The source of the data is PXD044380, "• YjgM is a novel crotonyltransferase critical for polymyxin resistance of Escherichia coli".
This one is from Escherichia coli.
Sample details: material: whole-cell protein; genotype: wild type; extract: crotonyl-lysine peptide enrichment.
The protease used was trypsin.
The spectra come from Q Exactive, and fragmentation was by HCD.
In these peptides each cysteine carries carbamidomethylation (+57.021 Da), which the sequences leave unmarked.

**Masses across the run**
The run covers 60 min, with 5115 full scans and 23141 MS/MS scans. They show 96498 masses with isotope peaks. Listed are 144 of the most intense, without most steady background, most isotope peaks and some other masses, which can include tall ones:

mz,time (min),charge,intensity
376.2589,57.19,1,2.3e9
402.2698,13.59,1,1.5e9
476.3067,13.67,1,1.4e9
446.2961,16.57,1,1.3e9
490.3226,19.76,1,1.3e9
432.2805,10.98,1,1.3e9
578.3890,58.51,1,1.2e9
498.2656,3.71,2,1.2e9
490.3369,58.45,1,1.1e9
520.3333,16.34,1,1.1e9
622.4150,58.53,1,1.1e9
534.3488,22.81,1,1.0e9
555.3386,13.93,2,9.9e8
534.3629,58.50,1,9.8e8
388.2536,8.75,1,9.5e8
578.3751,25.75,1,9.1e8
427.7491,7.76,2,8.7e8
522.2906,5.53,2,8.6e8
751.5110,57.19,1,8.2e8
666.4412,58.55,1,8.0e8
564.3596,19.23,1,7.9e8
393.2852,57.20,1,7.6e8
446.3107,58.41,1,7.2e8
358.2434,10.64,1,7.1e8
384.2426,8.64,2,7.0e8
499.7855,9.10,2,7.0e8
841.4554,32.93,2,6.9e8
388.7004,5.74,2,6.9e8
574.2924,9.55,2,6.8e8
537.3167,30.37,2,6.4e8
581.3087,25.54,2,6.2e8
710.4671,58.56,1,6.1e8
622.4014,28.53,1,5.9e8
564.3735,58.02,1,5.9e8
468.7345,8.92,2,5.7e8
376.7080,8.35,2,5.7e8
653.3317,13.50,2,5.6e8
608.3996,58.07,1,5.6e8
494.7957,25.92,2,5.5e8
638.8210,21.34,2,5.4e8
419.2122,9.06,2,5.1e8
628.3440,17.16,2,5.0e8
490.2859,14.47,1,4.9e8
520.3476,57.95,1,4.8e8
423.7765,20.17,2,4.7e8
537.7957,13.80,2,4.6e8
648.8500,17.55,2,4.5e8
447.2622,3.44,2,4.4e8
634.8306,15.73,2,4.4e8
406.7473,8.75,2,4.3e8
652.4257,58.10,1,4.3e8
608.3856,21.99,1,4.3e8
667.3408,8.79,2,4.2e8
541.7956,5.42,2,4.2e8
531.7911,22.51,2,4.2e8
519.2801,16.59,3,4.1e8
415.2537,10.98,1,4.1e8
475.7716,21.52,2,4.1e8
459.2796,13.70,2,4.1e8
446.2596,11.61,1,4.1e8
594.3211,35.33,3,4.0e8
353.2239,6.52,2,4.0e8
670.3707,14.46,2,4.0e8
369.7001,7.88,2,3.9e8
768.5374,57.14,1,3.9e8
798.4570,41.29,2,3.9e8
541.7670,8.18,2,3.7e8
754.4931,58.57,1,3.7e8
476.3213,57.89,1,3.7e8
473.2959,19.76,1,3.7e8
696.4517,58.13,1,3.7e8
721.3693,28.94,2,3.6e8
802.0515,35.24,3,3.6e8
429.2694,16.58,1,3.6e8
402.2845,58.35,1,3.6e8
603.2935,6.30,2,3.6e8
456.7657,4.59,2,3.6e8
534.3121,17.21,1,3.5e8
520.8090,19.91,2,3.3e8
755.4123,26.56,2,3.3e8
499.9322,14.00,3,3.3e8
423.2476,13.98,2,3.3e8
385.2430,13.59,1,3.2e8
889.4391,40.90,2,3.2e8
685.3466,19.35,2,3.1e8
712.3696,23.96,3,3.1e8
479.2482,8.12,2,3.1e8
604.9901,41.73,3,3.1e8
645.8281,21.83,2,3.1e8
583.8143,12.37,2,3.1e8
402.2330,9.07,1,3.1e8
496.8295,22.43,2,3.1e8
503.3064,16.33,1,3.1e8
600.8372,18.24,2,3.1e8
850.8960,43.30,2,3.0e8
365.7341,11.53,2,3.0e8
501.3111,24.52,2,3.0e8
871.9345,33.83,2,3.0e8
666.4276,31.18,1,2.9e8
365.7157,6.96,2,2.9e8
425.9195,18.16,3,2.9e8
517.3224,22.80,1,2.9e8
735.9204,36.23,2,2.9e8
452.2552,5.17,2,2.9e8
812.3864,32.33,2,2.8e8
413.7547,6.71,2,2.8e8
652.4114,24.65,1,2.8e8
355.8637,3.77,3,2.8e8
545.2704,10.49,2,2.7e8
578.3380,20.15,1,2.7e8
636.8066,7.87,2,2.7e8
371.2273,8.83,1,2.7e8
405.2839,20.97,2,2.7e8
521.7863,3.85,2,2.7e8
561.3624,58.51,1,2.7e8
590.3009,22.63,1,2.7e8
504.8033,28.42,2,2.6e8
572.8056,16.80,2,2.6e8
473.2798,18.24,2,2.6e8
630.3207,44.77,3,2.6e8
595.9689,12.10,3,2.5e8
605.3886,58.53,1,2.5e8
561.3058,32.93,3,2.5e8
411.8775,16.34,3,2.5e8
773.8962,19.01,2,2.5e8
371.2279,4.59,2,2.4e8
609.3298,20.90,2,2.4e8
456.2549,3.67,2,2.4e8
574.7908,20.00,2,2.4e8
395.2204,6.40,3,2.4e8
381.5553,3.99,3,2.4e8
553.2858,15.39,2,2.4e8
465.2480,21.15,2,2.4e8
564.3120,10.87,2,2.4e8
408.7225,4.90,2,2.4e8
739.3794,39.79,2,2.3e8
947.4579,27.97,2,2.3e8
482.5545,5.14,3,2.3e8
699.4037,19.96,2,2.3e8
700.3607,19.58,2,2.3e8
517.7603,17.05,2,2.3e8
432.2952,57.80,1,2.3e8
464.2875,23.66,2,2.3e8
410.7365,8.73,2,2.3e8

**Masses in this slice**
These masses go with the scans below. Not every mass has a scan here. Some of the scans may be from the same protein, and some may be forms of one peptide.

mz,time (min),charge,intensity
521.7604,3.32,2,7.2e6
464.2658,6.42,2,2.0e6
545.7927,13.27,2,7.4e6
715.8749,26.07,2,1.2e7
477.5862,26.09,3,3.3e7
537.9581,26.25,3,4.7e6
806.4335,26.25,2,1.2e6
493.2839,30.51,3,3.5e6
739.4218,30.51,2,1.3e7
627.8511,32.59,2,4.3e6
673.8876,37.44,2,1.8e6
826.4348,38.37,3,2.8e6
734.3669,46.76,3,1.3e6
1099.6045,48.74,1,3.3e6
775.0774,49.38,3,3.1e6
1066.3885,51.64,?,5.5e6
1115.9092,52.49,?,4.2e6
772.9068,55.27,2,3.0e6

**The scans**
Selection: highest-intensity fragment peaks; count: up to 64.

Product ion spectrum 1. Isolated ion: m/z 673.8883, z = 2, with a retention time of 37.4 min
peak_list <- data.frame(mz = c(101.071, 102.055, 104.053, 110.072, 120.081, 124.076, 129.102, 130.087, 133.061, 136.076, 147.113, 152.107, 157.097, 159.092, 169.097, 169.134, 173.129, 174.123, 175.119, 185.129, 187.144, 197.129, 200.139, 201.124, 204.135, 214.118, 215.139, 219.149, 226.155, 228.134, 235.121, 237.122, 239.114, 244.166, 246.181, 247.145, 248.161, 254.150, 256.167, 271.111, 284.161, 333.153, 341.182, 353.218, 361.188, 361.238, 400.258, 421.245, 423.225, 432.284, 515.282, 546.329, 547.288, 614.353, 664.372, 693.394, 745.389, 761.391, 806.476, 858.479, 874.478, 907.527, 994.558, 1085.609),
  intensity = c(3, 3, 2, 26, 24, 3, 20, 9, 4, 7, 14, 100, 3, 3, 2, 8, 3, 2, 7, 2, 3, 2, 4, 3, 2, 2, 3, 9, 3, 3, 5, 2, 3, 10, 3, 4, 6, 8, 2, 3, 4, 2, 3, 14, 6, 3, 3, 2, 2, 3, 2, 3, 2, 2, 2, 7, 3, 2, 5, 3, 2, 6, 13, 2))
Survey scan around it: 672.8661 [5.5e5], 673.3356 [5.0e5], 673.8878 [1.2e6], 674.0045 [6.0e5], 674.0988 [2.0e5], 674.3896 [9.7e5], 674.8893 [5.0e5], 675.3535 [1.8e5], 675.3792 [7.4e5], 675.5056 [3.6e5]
Potential peptides:
1) VGK(cr)STLFNALTK (confidence 0.90)
Source protein: Ribosome-binding ATPase YchF (ychF, P0ABU3)
What each peak is: 120.081 -> imm. F; 129.102 -> a(2); 353.218 -> b(3); 147.113 -> y(1); 994.558 -> y(9); 130.087 -> y(1)-NH3; 693.394 -> y(6); 907.527 -> y(8); 248.161 -> y(2); 806.476 -> y(7); 546.329 -> y(5); 341.182 -> GK(cr)S internal; 432.284 -> y(4); 157.097 -> b(2); 423.225 -> b(4)-NH3; 333.153 -> FNA internal

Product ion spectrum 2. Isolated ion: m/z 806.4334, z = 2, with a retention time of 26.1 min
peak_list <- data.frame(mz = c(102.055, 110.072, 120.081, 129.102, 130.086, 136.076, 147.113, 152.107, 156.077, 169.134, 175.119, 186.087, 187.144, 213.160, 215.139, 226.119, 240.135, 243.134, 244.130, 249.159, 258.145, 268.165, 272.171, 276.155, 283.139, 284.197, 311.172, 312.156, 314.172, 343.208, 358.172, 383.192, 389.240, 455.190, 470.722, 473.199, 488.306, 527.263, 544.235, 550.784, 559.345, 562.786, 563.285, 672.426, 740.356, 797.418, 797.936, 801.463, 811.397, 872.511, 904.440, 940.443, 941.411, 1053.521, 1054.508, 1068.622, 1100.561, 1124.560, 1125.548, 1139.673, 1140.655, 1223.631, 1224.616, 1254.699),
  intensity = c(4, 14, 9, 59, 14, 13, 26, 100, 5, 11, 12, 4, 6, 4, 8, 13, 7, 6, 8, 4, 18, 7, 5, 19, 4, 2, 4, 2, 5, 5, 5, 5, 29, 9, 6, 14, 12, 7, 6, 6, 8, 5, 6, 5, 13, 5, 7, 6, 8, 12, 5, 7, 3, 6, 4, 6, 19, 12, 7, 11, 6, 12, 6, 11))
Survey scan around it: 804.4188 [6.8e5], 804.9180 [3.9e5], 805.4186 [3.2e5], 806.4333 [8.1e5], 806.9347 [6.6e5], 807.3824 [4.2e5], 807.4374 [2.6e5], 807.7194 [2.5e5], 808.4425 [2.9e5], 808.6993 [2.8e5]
Potential peptides:
1) GGDKDAK(cr)AELAVLEK (confidence 0.99)
Source protein: Ribosome-binding ATPase YchF (ychF, P0ABU3)
What each peak is: 129.102 -> y(1)-H2O; 389.240 -> y(3); 147.113 -> y(1); 276.155 -> y(2); 258.145 -> y(2)-H2O; 473.199 -> b(5); 130.086 -> y(1)-NH3; 740.356 -> b(7); 1124.560 -> b(11); 1223.631 -> b(12); 872.511 -> y(8); 488.306 -> y(4); 1254.699 -> y(11); 1139.673 -> y(10); 455.190 -> b(5)-H2O; 559.345 -> y(5); 811.397 -> b(8); 215.139 -> EL-CO internal; 244.130 -> DK internal; 940.443 -> b(9); 268.165 -> AK(cr) internal; 527.263 -> b(10) 2+; 544.235 -> b(6); 1068.622 -> y(9); 1053.521 -> b(10); 470.722 -> b(9) 2+; 243.134 -> EL internal; 801.463 -> y(7); 563.285 -> b(11) 2+ M+1; 672.426 -> y(6); 383.192 -> DAK(cr) internal; 797.418 -> precursor-H2O 2+; 562.786 -> b(11) 2+; 358.172 -> b(4); 314.172 -> AEL internal; 102.055 -> imm. E; 213.160 -> VL internal; 284.197 -> LAV internal

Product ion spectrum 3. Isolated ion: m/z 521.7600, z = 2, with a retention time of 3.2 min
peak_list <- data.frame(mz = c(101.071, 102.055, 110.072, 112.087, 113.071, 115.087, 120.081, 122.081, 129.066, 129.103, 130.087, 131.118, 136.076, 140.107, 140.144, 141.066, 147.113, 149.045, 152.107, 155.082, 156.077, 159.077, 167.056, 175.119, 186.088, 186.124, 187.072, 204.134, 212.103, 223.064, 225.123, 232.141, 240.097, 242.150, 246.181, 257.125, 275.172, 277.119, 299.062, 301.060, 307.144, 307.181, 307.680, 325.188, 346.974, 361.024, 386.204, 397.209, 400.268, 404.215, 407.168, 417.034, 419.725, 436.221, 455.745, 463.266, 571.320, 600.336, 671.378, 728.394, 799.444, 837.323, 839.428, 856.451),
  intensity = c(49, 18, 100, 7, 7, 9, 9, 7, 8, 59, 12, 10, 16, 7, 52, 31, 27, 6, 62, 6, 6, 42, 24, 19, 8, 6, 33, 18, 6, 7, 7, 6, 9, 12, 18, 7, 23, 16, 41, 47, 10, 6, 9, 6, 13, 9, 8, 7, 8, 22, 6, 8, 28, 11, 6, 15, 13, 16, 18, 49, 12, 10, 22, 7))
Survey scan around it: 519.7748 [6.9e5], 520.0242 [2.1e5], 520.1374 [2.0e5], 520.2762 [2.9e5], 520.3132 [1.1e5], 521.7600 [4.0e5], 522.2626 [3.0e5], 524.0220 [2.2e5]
Potential peptides:
1) GEQGAK(cr)EAGK (confidence 0.99)
Source protein: Ribosome-binding ATPase YchF (ychF, P0ABU3)
What each peak is: 129.103 -> y(1)-H2O; 728.394 -> y(7); 101.071 -> imm. Q; 159.077 -> a(2); 187.072 -> b(2); 419.725 -> y(8)-H2O 2+; 147.113 -> y(1); 275.172 -> y(3); 404.215 -> y(4); 839.428 -> y(8)-NH3; 102.055 -> imm. E; 204.134 -> y(2); 671.378 -> y(6); 600.336 -> y(5); 130.087 -> y(1)-NH3; 386.204 -> y(4)-H2O; 397.209 -> AK(cr)E internal; 856.451 -> y(8); 257.125 -> QGA internal; 325.188 -> GAK(cr) internal; 186.124 -> y(2)-H2O

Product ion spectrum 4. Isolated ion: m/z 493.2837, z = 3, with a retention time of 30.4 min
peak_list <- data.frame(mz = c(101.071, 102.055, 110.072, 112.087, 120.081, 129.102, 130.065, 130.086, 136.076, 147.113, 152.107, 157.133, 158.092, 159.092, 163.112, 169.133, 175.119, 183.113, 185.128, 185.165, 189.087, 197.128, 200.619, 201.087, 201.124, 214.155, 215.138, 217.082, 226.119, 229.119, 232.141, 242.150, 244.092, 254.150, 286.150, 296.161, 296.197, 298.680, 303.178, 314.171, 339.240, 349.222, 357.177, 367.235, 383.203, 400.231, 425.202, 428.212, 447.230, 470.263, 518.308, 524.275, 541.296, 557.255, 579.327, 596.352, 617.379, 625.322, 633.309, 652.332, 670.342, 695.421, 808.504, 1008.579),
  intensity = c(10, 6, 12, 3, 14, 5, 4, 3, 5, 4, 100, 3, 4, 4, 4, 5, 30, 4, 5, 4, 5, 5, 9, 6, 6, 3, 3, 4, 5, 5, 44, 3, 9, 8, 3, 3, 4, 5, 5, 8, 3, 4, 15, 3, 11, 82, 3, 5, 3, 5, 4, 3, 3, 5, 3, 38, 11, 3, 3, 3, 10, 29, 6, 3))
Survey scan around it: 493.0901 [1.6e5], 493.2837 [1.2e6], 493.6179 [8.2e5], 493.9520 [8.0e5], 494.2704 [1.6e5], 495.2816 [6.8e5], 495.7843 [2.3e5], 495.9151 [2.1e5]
Potential peptides:
1) LDQLAEIVK(cr)PQR (confidence 0.99)
Source protein: Ribosome-binding ATPase YchF (ychF, P0ABU3)
What each peak is: 400.231 -> y(3); 596.352 -> y(4); 175.119 -> y(1); 695.421 -> y(5); 357.177 -> b(3); 383.203 -> y(3)-NH3; 670.342 -> b(6); 101.071 -> imm. Q; 200.619 -> y(3) 2+; 244.092 -> DQ internal; 314.171 -> LAE internal; 201.124 -> a(2); 201.087 -> AE internal; 808.504 -> y(6); 102.055 -> imm. E; 229.119 -> b(2); 185.128 -> LA internal; 226.119 -> PQ internal; 470.263 -> b(4); 303.178 -> y(2); 428.212 -> DQLA internal; 298.680 -> y(4) 2+; 158.092 -> y(1)-NH3; 296.197 -> VK(cr) internal; 242.150 -> QL internal; 652.332 -> b(6)-H2O; 1008.579 -> y(8); 541.296 -> b(5); 112.087 -> imm. R-NH3; 157.133 -> LA-CO internal; 296.161 -> LAE-H2O internal; 286.150 -> y(2)-NH3; 524.275 -> b(5)-NH3; 214.155 -> QL-CO internal; 579.327 -> y(4)-NH3

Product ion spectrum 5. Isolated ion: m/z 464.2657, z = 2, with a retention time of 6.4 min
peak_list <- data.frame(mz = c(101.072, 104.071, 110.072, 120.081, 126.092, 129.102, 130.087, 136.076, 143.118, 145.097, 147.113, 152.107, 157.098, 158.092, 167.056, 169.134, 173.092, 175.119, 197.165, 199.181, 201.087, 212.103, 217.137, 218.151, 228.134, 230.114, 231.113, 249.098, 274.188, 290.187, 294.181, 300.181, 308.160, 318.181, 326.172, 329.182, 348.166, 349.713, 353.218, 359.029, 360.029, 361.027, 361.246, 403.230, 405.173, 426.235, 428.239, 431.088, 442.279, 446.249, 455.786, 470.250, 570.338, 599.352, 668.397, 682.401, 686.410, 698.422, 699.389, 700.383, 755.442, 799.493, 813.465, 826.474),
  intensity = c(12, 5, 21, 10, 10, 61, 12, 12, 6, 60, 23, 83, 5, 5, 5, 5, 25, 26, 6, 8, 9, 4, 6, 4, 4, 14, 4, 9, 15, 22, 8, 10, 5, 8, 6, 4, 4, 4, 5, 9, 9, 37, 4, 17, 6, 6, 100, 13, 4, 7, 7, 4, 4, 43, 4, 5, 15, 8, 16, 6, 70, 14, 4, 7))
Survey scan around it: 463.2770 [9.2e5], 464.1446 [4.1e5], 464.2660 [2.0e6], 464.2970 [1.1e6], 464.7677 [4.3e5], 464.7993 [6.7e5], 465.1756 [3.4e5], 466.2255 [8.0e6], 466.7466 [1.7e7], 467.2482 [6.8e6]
Potential peptides:
1) TAGVK(cr)EVR (confidence 0.90)
Source protein: Ribosome-binding ATPase YchF (ychF, P0ABU3)
What each peak is: 755.442 -> y(6); 145.097 -> a(2); 599.352 -> y(4); 175.119 -> y(1); 173.092 -> b(2); 403.230 -> y(3); 274.188 -> y(2); 230.114 -> b(3); 300.181 -> y(4) 2+; 698.422 -> y(5); 826.474 -> y(7); 158.092 -> y(1)-NH3; 353.218 -> GVK(cr) internal; 349.713 -> y(5) 2+; 228.134 -> AGV internal; 329.182 -> b(4); 212.103 -> b(3)-H2O

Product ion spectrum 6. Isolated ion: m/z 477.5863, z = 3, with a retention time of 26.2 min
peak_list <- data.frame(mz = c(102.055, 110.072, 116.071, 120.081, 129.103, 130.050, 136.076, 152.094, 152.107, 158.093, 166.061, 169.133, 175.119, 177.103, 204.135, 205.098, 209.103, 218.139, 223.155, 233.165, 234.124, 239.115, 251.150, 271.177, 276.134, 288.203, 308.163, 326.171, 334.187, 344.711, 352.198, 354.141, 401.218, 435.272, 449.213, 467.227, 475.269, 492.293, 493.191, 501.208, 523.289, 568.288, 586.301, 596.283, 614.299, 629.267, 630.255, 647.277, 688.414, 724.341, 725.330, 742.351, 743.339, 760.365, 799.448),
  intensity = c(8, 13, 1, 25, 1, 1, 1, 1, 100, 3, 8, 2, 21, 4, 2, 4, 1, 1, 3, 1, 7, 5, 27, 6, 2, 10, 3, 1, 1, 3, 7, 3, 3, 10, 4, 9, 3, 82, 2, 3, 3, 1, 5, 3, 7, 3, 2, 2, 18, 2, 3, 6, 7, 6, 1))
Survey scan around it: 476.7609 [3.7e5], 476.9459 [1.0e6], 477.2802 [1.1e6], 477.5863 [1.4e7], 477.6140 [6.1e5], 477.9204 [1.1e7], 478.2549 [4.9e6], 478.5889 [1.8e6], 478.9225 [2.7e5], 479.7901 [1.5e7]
Potential peptides:
1) IHTDFEK(cr)GFIR (confidence 0.99)
Source protein: Ribosome-binding ATPase YchF (ychF, P0ABU3)
What each peak is: 492.293 -> y(4); 251.150 -> b(2); 120.081 -> imm. F; 175.119 -> y(1); 688.414 -> y(5); 110.072 -> imm. H; 435.272 -> y(3); 288.203 -> y(2); 467.227 -> b(4); 102.055 -> imm. E; 352.198 -> b(3); 614.299 -> b(5); 743.339 -> b(6); 271.177 -> y(2)-NH3; 239.115 -> HT internal; 586.301 -> a(5); 449.213 -> b(4)-H2O; 177.103 -> GF-CO internal; 205.098 -> GF internal; 308.163 -> EK(cr)-H2O internal; 725.330 -> b(6)-H2O; 354.141 -> HTD internal; 401.218 -> K(cr)GF internal; 344.711 -> y(5) 2+; 596.283 -> b(5)-H2O; 501.208 -> HTDF internal; 475.269 -> y(4)-NH3; 223.155 -> a(2); 158.093 -> y(1)-NH3; 493.191 -> TDFE internal; 799.448 -> y(6)-H2O; 334.187 -> b(3)-H2O; 326.171 -> EK(cr) internal; 218.139 -> y(3) 2+

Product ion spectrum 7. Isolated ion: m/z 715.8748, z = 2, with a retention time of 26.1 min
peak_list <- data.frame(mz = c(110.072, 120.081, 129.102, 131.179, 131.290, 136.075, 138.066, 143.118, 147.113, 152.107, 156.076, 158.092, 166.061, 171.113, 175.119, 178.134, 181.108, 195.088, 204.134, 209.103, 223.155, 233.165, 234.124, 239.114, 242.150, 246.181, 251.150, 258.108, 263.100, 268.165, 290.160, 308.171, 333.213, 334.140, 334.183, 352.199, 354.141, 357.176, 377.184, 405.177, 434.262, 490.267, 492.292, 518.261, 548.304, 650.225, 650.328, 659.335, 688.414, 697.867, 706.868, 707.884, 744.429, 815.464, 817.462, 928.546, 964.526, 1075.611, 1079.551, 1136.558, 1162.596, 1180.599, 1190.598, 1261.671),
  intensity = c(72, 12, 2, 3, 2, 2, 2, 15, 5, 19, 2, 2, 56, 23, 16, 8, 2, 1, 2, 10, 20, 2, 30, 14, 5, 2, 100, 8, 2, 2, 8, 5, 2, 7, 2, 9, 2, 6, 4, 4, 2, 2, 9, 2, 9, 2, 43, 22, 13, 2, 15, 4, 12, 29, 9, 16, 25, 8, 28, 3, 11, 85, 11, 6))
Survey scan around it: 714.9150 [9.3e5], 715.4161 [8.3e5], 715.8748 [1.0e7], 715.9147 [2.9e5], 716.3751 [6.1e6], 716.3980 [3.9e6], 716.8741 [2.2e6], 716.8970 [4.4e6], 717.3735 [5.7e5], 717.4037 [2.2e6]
The same neutral mass as scan 6, in a different charge state and at about the same time. Shared peaks include scan 6's b(2), b(3), y(1), y(4) and y(5).
Potential peptides:
1) IHTDFEK(cr)GFIR (confidence 0.99)
Source protein: Ribosome-binding ATPase YchF (ychF, P0ABU3)
What each peak is: 251.150 -> b(2); 1180.599 -> y(9); 110.072 -> imm. H; 650.328 -> y(10)-H2O 2+; 1079.551 -> y(8); 964.526 -> y(7); 659.335 -> y(10) 2+; 223.155 -> a(2); 175.119 -> y(1); 706.868 -> precursor-H2O 2+; 239.114 -> HT internal; 688.414 -> y(5); 120.081 -> imm. F; 1162.596 -> y(9)-H2O; 352.199 -> b(3); 492.292 -> y(4); 817.462 -> y(6); 354.141 -> HTD internal; 334.183 -> b(3)-H2O; 158.092 -> y(1)-NH3

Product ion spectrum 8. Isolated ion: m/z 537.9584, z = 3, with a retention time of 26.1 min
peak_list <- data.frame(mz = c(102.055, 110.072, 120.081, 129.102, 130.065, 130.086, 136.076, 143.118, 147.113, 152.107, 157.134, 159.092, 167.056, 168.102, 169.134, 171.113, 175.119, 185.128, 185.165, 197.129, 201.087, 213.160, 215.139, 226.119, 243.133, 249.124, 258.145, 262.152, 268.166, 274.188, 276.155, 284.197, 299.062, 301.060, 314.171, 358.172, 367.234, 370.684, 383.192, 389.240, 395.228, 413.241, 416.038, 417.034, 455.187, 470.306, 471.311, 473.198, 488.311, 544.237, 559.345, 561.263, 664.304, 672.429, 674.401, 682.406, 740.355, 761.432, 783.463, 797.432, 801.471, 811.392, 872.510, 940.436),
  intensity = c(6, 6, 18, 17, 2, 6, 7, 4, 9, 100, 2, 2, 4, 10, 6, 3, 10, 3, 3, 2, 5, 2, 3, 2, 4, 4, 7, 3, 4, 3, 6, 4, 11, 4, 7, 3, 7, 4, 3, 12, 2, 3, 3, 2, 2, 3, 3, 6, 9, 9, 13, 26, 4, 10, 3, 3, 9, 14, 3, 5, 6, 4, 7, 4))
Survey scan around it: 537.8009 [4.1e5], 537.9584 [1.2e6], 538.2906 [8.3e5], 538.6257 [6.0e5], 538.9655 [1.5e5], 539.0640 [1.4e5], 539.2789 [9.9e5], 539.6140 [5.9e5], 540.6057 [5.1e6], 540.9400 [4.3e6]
Same neutral mass as scan 2, at another charge and at about the same time. Recurring here: that scan's y(1), y(2), y(3), y(4), y(5), y(6), y(7) and y(8).
Potential peptides:
1) GGDKDAK(cr)AELAVLEK (confidence 0.99)
Source protein: Ribosome-binding ATPase YchF (ychF, P0ABU3)
What each peak is: 129.102 -> y(1)-H2O; 559.345 -> y(5); 389.240 -> y(3); 672.429 -> y(6); 488.311 -> y(4); 147.113 -> y(1); 740.355 -> b(7); 544.237 -> b(6); 314.171 -> AEL internal; 258.145 -> y(2)-H2O; 872.510 -> y(8); 276.155 -> y(2); 102.055 -> imm. E; 801.471 -> y(7); 130.086 -> y(1)-NH3; 473.198 -> b(5); 370.684 -> b(7) 2+; 284.197 -> LAV internal; 940.436 -> b(9); 811.392 -> b(8); 383.192 -> DAK(cr) internal; 783.463 -> y(7)-H2O; 413.241 -> ELAV internal; 358.172 -> b(4); 455.187 -> b(5)-H2O

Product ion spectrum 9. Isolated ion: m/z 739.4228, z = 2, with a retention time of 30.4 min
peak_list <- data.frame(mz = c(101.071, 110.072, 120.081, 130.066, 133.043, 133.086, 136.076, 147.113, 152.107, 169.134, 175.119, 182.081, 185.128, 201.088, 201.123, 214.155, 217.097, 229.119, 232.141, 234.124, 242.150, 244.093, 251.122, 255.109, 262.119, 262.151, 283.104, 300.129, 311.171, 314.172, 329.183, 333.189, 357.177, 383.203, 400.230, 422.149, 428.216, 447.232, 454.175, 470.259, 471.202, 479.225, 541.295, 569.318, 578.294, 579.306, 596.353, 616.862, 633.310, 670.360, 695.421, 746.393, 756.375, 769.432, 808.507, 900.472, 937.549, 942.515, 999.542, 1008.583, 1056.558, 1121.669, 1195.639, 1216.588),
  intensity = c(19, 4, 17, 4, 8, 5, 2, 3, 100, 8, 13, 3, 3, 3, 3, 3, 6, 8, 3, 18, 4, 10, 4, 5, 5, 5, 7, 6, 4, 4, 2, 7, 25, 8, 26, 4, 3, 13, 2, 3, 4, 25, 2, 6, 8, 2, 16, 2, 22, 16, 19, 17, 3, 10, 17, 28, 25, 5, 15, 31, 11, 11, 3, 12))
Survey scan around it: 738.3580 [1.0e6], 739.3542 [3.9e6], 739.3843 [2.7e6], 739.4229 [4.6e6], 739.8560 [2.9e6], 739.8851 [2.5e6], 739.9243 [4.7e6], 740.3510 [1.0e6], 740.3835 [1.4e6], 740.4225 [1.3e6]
The same neutral mass as scan 4, in a different charge state and at about the same time. Shared peaks include scan 4's b(4), b(5), y(1), y(3), y(4), y(5), y(6) and y(8).
Potential peptides:
1) LDQLAEIVK(cr)PQR (confidence 0.99)
Source protein: Ribosome-binding ATPase YchF (ychF, P0ABU3)
What each peak is: 1008.583 -> y(8); 400.230 -> y(3); 357.177 -> b(3); 937.549 -> y(7); 695.421 -> y(5); 101.071 -> imm. Q; 808.507 -> y(6); 596.353 -> y(4); 175.119 -> y(1); 1121.669 -> y(9); 383.203 -> y(3)-NH3; 229.119 -> b(2); 314.172 -> LAE internal; 201.123 -> a(2); 470.259 -> b(4); 428.216 -> DQLA internal; 541.295 -> b(5); 329.183 -> a(3)

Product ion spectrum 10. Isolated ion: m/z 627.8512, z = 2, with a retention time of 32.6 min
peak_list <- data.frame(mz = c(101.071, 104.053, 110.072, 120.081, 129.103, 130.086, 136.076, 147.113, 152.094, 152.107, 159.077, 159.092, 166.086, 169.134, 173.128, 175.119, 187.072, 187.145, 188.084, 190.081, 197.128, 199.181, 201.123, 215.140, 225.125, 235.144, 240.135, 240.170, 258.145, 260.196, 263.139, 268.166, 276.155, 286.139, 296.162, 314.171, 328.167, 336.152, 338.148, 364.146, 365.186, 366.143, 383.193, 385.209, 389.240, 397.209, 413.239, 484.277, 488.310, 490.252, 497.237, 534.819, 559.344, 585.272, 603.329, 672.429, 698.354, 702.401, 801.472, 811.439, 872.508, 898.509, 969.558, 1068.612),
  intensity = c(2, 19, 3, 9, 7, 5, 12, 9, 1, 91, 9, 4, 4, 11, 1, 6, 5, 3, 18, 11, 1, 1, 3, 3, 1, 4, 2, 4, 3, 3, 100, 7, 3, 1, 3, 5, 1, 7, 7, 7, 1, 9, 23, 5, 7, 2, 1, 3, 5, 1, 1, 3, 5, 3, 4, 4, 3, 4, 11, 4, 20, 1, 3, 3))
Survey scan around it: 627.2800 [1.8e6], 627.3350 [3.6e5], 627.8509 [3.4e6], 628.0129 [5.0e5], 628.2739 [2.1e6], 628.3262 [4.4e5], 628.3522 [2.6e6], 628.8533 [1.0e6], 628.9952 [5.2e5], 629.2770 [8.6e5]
Relative to scan 2, this peptide measures about 357.16 Da lighter. Shared peaks include that scan's y(1), y(2), y(3), y(4), y(5), y(6), y(7) and y(8). Shifted by that mass: that scan's b(6) to 187.072 (b(2) here), b(7) to 383.193 (b(3) here).
Potential peptides:
1) DAK(cr)AELAVLEK (confidence 0.99)
Source protein: Ribosome-binding ATPase YchF (ychF, P0ABU3)
What each peak is: 383.193 -> b(3); 872.508 -> y(8); 801.472 -> y(7); 147.113 -> y(1); 159.077 -> a(2); 389.240 -> y(3); 129.103 -> y(1)-H2O; 130.086 -> y(1)-NH3; 314.171 -> AEL internal; 187.072 -> b(2); 385.209 -> AELA internal; 488.310 -> y(4); 559.344 -> y(5); 672.429 -> y(6); 534.819 -> y(9) 2+; 276.155 -> y(2); 258.145 -> y(2)-H2O; 296.162 -> AEL-H2O internal; 397.209 -> K(cr)AE internal; 365.186 -> b(3)-H2O; 413.239 -> ELAV internal

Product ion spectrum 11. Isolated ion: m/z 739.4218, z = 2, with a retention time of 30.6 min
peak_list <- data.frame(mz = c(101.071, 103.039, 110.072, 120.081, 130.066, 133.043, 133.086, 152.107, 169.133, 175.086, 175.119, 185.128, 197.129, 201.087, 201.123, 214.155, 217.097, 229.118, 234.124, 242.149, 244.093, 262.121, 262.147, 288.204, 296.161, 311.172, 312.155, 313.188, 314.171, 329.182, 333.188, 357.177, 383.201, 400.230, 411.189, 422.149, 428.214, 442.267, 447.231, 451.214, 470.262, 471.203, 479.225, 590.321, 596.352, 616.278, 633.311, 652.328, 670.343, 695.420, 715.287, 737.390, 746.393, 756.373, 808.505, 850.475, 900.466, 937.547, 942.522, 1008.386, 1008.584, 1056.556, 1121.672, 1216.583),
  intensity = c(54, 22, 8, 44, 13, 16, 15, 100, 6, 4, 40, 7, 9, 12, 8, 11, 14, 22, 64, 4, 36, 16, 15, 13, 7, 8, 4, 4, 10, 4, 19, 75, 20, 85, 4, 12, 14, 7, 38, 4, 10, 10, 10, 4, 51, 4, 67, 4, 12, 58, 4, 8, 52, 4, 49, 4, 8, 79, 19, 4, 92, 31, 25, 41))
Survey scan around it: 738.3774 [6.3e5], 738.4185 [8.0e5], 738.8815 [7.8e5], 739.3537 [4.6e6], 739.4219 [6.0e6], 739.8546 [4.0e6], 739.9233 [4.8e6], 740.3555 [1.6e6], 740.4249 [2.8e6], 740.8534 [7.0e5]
Same neutral mass as scan 4, at another charge and at about the same time. Shared peaks include that scan's b(4), b(6), y(1), y(3), y(4), y(5), y(6) and y(8).
Potential peptides:
1) LDQLAEIVK(cr)PQR (confidence 0.99)
Source protein: Ribosome-binding ATPase YchF (ychF, P0ABU3)
What each peak is: 1008.584 -> y(8); 400.230 -> y(3); 937.547 -> y(7); 357.177 -> b(3); 695.420 -> y(5); 101.071 -> imm. Q; 596.352 -> y(4); 808.505 -> y(6); 175.119 -> y(1); 244.093 -> DQ internal; 1121.672 -> y(9); 229.118 -> b(2); 383.201 -> y(3)-NH3; 428.214 -> DQLA internal; 670.343 -> b(6); 201.087 -> AE internal; 214.155 -> QL-CO internal; 470.262 -> b(4); 314.171 -> LAE internal; 201.123 -> a(2); 442.267 -> a(4); 296.161 -> LAE-H2O internal; 185.128 -> LA internal; 329.182 -> a(3); 242.149 -> QL internal; 652.328 -> b(6)-H2O; 313.188 -> QLA internal

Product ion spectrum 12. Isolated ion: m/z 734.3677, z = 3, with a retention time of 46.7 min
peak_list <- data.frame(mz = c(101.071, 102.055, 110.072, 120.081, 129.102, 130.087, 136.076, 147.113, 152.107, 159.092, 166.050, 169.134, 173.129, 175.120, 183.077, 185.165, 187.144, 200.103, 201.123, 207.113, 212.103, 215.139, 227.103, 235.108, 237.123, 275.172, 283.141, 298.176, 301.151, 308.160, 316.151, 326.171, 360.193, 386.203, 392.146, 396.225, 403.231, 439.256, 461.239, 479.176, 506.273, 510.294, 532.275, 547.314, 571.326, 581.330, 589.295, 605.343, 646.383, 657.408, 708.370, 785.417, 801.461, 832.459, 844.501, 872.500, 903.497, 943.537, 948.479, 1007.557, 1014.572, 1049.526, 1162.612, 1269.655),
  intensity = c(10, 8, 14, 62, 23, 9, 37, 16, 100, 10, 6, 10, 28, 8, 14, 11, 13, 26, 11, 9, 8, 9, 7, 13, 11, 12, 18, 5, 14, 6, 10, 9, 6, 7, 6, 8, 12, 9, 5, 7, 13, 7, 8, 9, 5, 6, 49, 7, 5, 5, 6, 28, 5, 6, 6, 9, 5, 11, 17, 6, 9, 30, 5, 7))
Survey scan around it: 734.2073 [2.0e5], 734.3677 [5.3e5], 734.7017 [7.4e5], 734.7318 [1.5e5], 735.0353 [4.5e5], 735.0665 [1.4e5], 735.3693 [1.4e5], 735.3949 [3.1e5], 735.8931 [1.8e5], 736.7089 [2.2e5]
Potential peptides:
1) AQTISFEDFITYK(cr)GEQGAK (confidence 0.90)
Source protein: Ribosome-binding ATPase YchF (ychF, P0ABU3)
What each peak is: 120.081 -> imm. F; 589.295 -> y(6); 136.076 -> imm. Y; 1049.526 -> y(9); 785.417 -> y(7); 200.103 -> b(2); 129.102 -> y(1)-H2O; 283.141 -> b(3)-H2O; 948.479 -> y(8); 147.113 -> y(1); 301.151 -> b(3); 183.077 -> b(2)-NH3; 235.108 -> SF internal; 187.144 -> TI-CO internal; 275.172 -> y(3); 403.231 -> y(4); 201.123 -> y(2)-NH3; 101.071 -> imm. Q; 130.087 -> y(1)-NH3; 215.139 -> TI internal; 207.113 -> SF-CO internal; 396.225 -> b(4)-H2O; 102.055 -> imm. E; 532.275 -> y(5); 479.176 -> SFED internal; 386.203 -> y(4)-NH3; 392.146 -> FED internal; 360.193 -> YK(cr) internal; 1162.612 -> y(10); 461.239 -> TYK(cr) internal

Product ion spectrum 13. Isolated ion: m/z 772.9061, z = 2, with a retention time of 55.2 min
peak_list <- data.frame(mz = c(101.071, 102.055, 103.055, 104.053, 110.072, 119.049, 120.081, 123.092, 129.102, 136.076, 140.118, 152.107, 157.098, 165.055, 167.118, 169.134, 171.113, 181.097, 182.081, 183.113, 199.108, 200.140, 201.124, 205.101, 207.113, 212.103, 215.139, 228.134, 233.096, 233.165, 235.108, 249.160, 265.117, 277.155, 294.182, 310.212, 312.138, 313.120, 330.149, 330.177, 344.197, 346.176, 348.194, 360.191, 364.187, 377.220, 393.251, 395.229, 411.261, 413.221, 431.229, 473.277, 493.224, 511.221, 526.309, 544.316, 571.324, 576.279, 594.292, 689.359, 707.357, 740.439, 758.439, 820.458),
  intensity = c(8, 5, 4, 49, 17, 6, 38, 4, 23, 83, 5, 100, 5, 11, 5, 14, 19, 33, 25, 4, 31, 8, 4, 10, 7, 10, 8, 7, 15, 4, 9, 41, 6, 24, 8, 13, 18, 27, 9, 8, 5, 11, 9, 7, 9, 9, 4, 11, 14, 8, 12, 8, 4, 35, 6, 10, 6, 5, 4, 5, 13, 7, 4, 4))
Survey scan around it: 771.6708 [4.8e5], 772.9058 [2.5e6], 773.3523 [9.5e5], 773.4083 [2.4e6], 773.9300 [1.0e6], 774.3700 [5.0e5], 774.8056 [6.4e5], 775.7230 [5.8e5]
Potential peptides:
1) YLSFLTLK(cr)PTMY (confidence 0.90)
Source protein: Ribosome-binding ATPase YchF (ychF, P0ABU3)
What each peak is: 136.076 -> imm. Y; 104.053 -> imm. M; 249.160 -> a(2); 120.081 -> imm. F; 511.221 -> y(4); 313.120 -> y(2); 182.081 -> y(1); 277.155 -> b(2); 312.138 -> PTM-H2O internal; 411.261 -> TLK(cr) internal; 395.229 -> K(cr)PT internal; 346.176 -> b(3)-H2O; 330.149 -> PTM internal; 377.220 -> K(cr)PT-H2O internal; 364.187 -> b(3); 348.194 -> LSF internal; 393.251 -> TLK(cr)-H2O internal; 820.458 -> b(7)-H2O

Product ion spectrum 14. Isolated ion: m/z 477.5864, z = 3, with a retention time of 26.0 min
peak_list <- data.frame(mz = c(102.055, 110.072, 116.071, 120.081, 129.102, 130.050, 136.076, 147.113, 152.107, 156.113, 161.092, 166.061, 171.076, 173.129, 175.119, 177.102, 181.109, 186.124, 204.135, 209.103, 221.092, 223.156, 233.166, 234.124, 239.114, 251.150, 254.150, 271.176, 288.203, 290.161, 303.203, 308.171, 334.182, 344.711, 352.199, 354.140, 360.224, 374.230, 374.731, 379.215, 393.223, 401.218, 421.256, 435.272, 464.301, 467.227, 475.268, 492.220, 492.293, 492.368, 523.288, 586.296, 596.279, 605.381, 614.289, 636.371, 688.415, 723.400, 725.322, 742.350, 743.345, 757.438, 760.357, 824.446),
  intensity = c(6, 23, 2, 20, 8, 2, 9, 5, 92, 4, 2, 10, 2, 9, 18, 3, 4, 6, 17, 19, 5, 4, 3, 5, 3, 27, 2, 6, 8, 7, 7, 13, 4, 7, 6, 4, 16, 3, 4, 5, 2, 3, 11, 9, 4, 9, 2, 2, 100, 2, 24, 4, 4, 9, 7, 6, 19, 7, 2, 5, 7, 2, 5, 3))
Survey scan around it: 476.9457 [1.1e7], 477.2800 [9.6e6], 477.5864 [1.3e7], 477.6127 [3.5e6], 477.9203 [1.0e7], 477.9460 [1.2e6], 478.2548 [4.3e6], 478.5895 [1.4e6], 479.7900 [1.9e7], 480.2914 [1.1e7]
The same precursor as scan 6 and at about the same time. Shared peaks include that scan's b(4), b(5), y(1), y(2), y(3), y(4), y(5) and y(5) 2+.
Potential peptides:
1) IHTDFEK(cr)GFIR (confidence 0.99)
Source protein: Ribosome-binding ATPase YchF (ychF, P0ABU3)
What each peak is: 492.293 -> y(4); 251.150 -> b(2); 110.072 -> imm. H; 120.081 -> imm. F; 688.415 -> y(5); 175.119 -> y(1); 467.227 -> b(4); 435.272 -> y(3); 288.203 -> y(2); 614.289 -> b(5); 344.711 -> y(5) 2+; 102.055 -> imm. E; 271.176 -> y(2)-NH3; 352.199 -> b(3); 223.156 -> a(2); 596.279 -> b(5)-H2O; 354.140 -> HTD internal; 586.296 -> a(5); 401.218 -> K(cr)GF internal; 239.114 -> HT internal; 725.322 -> b(6)-H2O; 475.268 -> y(4)-NH3; 254.150 -> K(cr)G internal
Looks chimeric with: HAVIALTSIYGVGK/3 at m/z 476.94, with 147.113 -> y(1); 204.135 -> y(2); 209.103 -> b(2); 303.203 -> y(3); 308.171 -> b(3); 360.224 -> y(4); 421.256 -> b(4); 523.288 -> y(5); 605.381 -> b(6); 636.371 -> y(6); 723.400 -> y(7)

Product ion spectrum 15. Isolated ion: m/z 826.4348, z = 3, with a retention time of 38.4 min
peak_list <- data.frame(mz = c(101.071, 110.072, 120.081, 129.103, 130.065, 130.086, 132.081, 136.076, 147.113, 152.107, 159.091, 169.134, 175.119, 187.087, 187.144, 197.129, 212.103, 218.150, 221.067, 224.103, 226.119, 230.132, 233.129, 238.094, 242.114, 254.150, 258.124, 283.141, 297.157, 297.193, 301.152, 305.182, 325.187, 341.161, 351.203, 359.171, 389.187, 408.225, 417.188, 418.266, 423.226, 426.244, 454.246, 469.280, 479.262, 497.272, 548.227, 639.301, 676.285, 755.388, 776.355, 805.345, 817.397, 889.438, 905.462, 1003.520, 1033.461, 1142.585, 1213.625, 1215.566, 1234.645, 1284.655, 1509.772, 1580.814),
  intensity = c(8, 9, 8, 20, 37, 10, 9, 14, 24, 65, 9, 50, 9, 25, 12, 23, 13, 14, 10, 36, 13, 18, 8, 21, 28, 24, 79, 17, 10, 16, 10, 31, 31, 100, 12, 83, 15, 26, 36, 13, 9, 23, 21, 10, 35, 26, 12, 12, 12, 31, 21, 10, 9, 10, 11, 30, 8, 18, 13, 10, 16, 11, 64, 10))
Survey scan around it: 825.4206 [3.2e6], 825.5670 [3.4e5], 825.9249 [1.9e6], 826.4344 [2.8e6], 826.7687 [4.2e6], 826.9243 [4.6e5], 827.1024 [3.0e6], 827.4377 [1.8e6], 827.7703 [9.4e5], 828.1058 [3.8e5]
Potential peptides:
1) AWTIPVGATAPQAAGK(cr)IHTDFEK (confidence 0.99)
Source protein: Ribosome-binding ATPase YchF (ychF, P0ABU3)
What each peak is: 341.161 -> b(3)-H2O; 359.171 -> b(3); 258.124 -> b(2); 1509.772 -> y(13); 169.134 -> PV-CO internal; 755.388 -> y(13) 2+; 325.187 -> AGK(cr) internal; 1003.520 -> y(19) 2+; 497.272 -> PVGATA internal; 254.150 -> GK(cr) internal; 147.113 -> y(1); 197.129 -> PV internal; 454.246 -> b(4)-H2O; 776.355 -> y(6); 129.103 -> y(1)-H2O; 1142.585 -> y(9); 230.132 -> a(2); 1213.625 -> y(10); 226.119 -> PQ internal; 639.301 -> y(5); 1284.655 -> y(11); 905.462 -> y(17) 2+; 301.152 -> GATA internal; 889.438 -> y(7); 130.086 -> y(1)-NH3; 1580.814 -> y(14); 297.157 -> APQ internal; 423.226 -> y(3); 110.072 -> imm. H; 159.091 -> imm. W; 120.081 -> imm. F; 101.071 -> imm. Q

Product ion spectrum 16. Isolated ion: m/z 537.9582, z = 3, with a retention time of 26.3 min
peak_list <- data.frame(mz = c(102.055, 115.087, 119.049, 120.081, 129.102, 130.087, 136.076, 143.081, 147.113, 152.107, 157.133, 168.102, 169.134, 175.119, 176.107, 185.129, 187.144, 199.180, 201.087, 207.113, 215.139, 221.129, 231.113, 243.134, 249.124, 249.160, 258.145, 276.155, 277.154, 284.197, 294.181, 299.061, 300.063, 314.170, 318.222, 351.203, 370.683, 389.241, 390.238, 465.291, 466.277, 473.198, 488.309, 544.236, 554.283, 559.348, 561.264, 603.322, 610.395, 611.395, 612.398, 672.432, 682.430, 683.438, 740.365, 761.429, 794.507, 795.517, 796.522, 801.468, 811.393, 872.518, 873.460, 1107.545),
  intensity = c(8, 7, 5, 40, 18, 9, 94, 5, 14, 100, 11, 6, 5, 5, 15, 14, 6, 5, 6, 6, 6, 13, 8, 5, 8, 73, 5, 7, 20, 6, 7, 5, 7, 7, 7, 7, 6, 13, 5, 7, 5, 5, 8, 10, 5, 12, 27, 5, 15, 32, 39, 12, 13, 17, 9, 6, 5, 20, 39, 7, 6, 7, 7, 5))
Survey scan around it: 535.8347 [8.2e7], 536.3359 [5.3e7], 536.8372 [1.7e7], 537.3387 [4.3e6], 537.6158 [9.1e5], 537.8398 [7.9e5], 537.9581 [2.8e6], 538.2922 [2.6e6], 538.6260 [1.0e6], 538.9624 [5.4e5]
Same neutral mass as scan 2, at another charge and at about the same time. Shared peaks include scan 2's y(1), y(2), y(3), y(4), y(5), y(6), y(7) and y(8).
Potential peptides:
1) GGDKDAK(cr)AELAVLEK (confidence 0.99)
Source protein: Ribosome-binding ATPase YchF (ychF, P0ABU3)
What each peak is: 129.102 -> y(1)-H2O; 147.113 -> y(1); 389.241 -> y(3); 559.348 -> y(5); 672.432 -> y(6); 544.236 -> b(6); 130.087 -> y(1)-NH3; 740.365 -> b(7); 102.055 -> imm. E; 488.309 -> y(4); 276.155 -> y(2); 872.518 -> y(8); 801.468 -> y(7); 370.683 -> b(7) 2+; 811.393 -> b(8); 473.198 -> b(5); 258.145 -> y(2)-H2O; 603.322 -> b(12)-H2O 2+; 1107.545 -> b(11)-NH3

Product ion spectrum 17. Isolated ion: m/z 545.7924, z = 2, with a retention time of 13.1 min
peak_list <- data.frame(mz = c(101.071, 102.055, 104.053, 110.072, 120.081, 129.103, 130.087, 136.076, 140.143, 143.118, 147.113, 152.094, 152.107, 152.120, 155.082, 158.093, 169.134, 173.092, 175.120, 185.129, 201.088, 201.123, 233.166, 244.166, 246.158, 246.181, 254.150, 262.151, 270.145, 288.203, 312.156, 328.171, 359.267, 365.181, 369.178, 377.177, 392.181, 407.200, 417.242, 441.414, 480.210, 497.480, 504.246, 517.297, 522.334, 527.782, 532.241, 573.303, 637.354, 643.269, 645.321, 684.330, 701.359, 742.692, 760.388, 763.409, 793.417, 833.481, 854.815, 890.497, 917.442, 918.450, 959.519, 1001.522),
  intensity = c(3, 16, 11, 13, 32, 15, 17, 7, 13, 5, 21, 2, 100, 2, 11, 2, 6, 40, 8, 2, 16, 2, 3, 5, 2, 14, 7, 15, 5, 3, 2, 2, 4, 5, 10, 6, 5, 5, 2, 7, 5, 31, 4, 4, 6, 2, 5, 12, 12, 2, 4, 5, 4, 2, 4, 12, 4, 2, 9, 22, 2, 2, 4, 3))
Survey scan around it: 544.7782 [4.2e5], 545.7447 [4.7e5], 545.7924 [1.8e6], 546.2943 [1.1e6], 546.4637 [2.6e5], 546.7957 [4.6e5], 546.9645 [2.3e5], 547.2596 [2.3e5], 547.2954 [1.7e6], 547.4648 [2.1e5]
Potential peptides:
1) AEGK(cr)DYIVK (confidence 0.99)
Source protein: Ribosome-binding ATPase YchF (ychF, P0ABU3)
What each peak is: 173.092 -> a(2); 890.497 -> y(7); 147.113 -> y(1); 130.087 -> y(1)-NH3; 201.088 -> b(2); 102.055 -> imm. E; 129.103 -> y(1)-H2O; 246.181 -> y(2); 637.354 -> y(5); 369.178 -> GK(cr)D internal; 136.076 -> imm. Y; 522.334 -> y(4); 532.241 -> GK(cr)DY internal; 392.181 -> DYI internal; 359.267 -> y(3); 1001.522 -> y(8)-H2O; 833.481 -> y(6); 417.242 -> y(6) 2+

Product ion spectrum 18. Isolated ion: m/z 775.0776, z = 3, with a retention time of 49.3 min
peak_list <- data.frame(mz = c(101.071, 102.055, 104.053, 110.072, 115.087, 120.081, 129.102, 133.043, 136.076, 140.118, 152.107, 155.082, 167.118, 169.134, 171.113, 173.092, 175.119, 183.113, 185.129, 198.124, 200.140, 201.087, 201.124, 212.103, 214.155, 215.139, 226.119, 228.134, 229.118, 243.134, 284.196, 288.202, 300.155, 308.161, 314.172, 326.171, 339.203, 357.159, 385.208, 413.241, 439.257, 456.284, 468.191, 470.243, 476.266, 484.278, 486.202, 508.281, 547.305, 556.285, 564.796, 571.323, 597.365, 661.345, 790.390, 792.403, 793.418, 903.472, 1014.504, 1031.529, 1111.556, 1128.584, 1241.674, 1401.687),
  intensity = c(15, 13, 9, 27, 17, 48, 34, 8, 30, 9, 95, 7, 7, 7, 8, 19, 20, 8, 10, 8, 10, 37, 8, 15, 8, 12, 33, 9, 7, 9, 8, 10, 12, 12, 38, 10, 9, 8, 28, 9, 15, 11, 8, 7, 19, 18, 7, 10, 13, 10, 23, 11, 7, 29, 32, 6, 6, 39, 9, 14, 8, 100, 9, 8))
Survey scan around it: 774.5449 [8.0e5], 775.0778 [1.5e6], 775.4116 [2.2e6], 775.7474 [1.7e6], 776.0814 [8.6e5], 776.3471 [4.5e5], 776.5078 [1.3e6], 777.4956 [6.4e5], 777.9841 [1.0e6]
Potential peptides:
1) AELAVLEK(cr)CLPQLENAGMLR (confidence 0.99)
Source protein: Ribosome-binding ATPase YchF (ychF, P0ABU3)
What each peak is: 1128.584 -> y(10); 903.472 -> y(8); 314.172 -> b(3); 201.087 -> b(2); 226.119 -> PQ internal; 790.390 -> y(7); 661.345 -> y(6); 385.208 -> b(4); 564.796 -> y(10) 2+; 175.119 -> y(1); 173.092 -> a(2); 476.266 -> y(4); 484.278 -> b(5); 439.257 -> LEK(cr) internal; 101.071 -> imm. Q; 1031.529 -> y(9); 102.055 -> imm. E; 547.305 -> y(5); 215.139 -> EL-CO internal; 308.161 -> EK(cr)-H2O internal; 456.284 -> a(5); 185.129 -> LA internal; 326.171 -> EK(cr) internal; 288.202 -> y(2); 556.285 -> y(10)-NH3 2+; 339.203 -> LPQ internal; 243.134 -> EL internal; 1014.504 -> y(9)-NH3; 1241.674 -> y(11); 104.053 -> imm. M; 413.241 -> ELAV internal; 1111.556 -> y(10)-NH3; 357.159 -> K(cr)C internal; 284.196 -> LAV internal; 198.124 -> PQ-CO internal; 171.113 -> AV internal; 133.043 -> imm. C(cam); 1401.687 -> y(12); 468.191 -> EK(cr)C-H2O internal; 597.365 -> b(6); 470.243 -> K(cr)CL internal; 486.202 -> EK(cr)C internal

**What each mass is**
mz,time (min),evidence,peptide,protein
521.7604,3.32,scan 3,GEQGAK(cr)EAGK,ychF
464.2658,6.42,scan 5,TAGVK(cr)EVR,ychF
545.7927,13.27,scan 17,AEGK(cr)DYIVK,ychF
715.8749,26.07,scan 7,IHTDFEK(cr)GFIR,ychF
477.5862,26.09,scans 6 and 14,IHTDFEK(cr)GFIR,ychF
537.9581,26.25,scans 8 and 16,GGDKDAK(cr)AELAVLEK,ychF
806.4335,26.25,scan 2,GGDKDAK(cr)AELAVLEK,ychF
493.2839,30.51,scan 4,LDQLAEIVK(cr)PQR,ychF
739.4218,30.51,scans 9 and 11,LDQLAEIVK(cr)PQR,ychF
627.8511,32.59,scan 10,DAK(cr)AELAVLEK,ychF
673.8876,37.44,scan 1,VGK(cr)STLFNALTK,ychF
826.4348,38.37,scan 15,AWTIPVGATAPQAAGK(cr)IHTDFEK,ychF
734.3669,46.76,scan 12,AQTISFEDFITYK(cr)GEQGAK,ychF
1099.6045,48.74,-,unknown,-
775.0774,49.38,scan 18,AELAVLEK(cr)CLPQLENAGMLR,ychF
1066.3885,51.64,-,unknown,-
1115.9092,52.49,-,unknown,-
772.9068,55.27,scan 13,YLSFLTLK(cr)PTMY,ychF

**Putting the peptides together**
- Scans 1, 2, 3, 4, 5, 6, 7, 8, 9, 10, 11, 12, 13, 14, 15, 16, 17 and 18: 12 peptides of Ribosome-binding ATPase YchF (ychF, P0ABU3). These scans cover residues 13-24, 51-62, 153-179, 193-204, 284-341 and 344-352 of its 363 residues.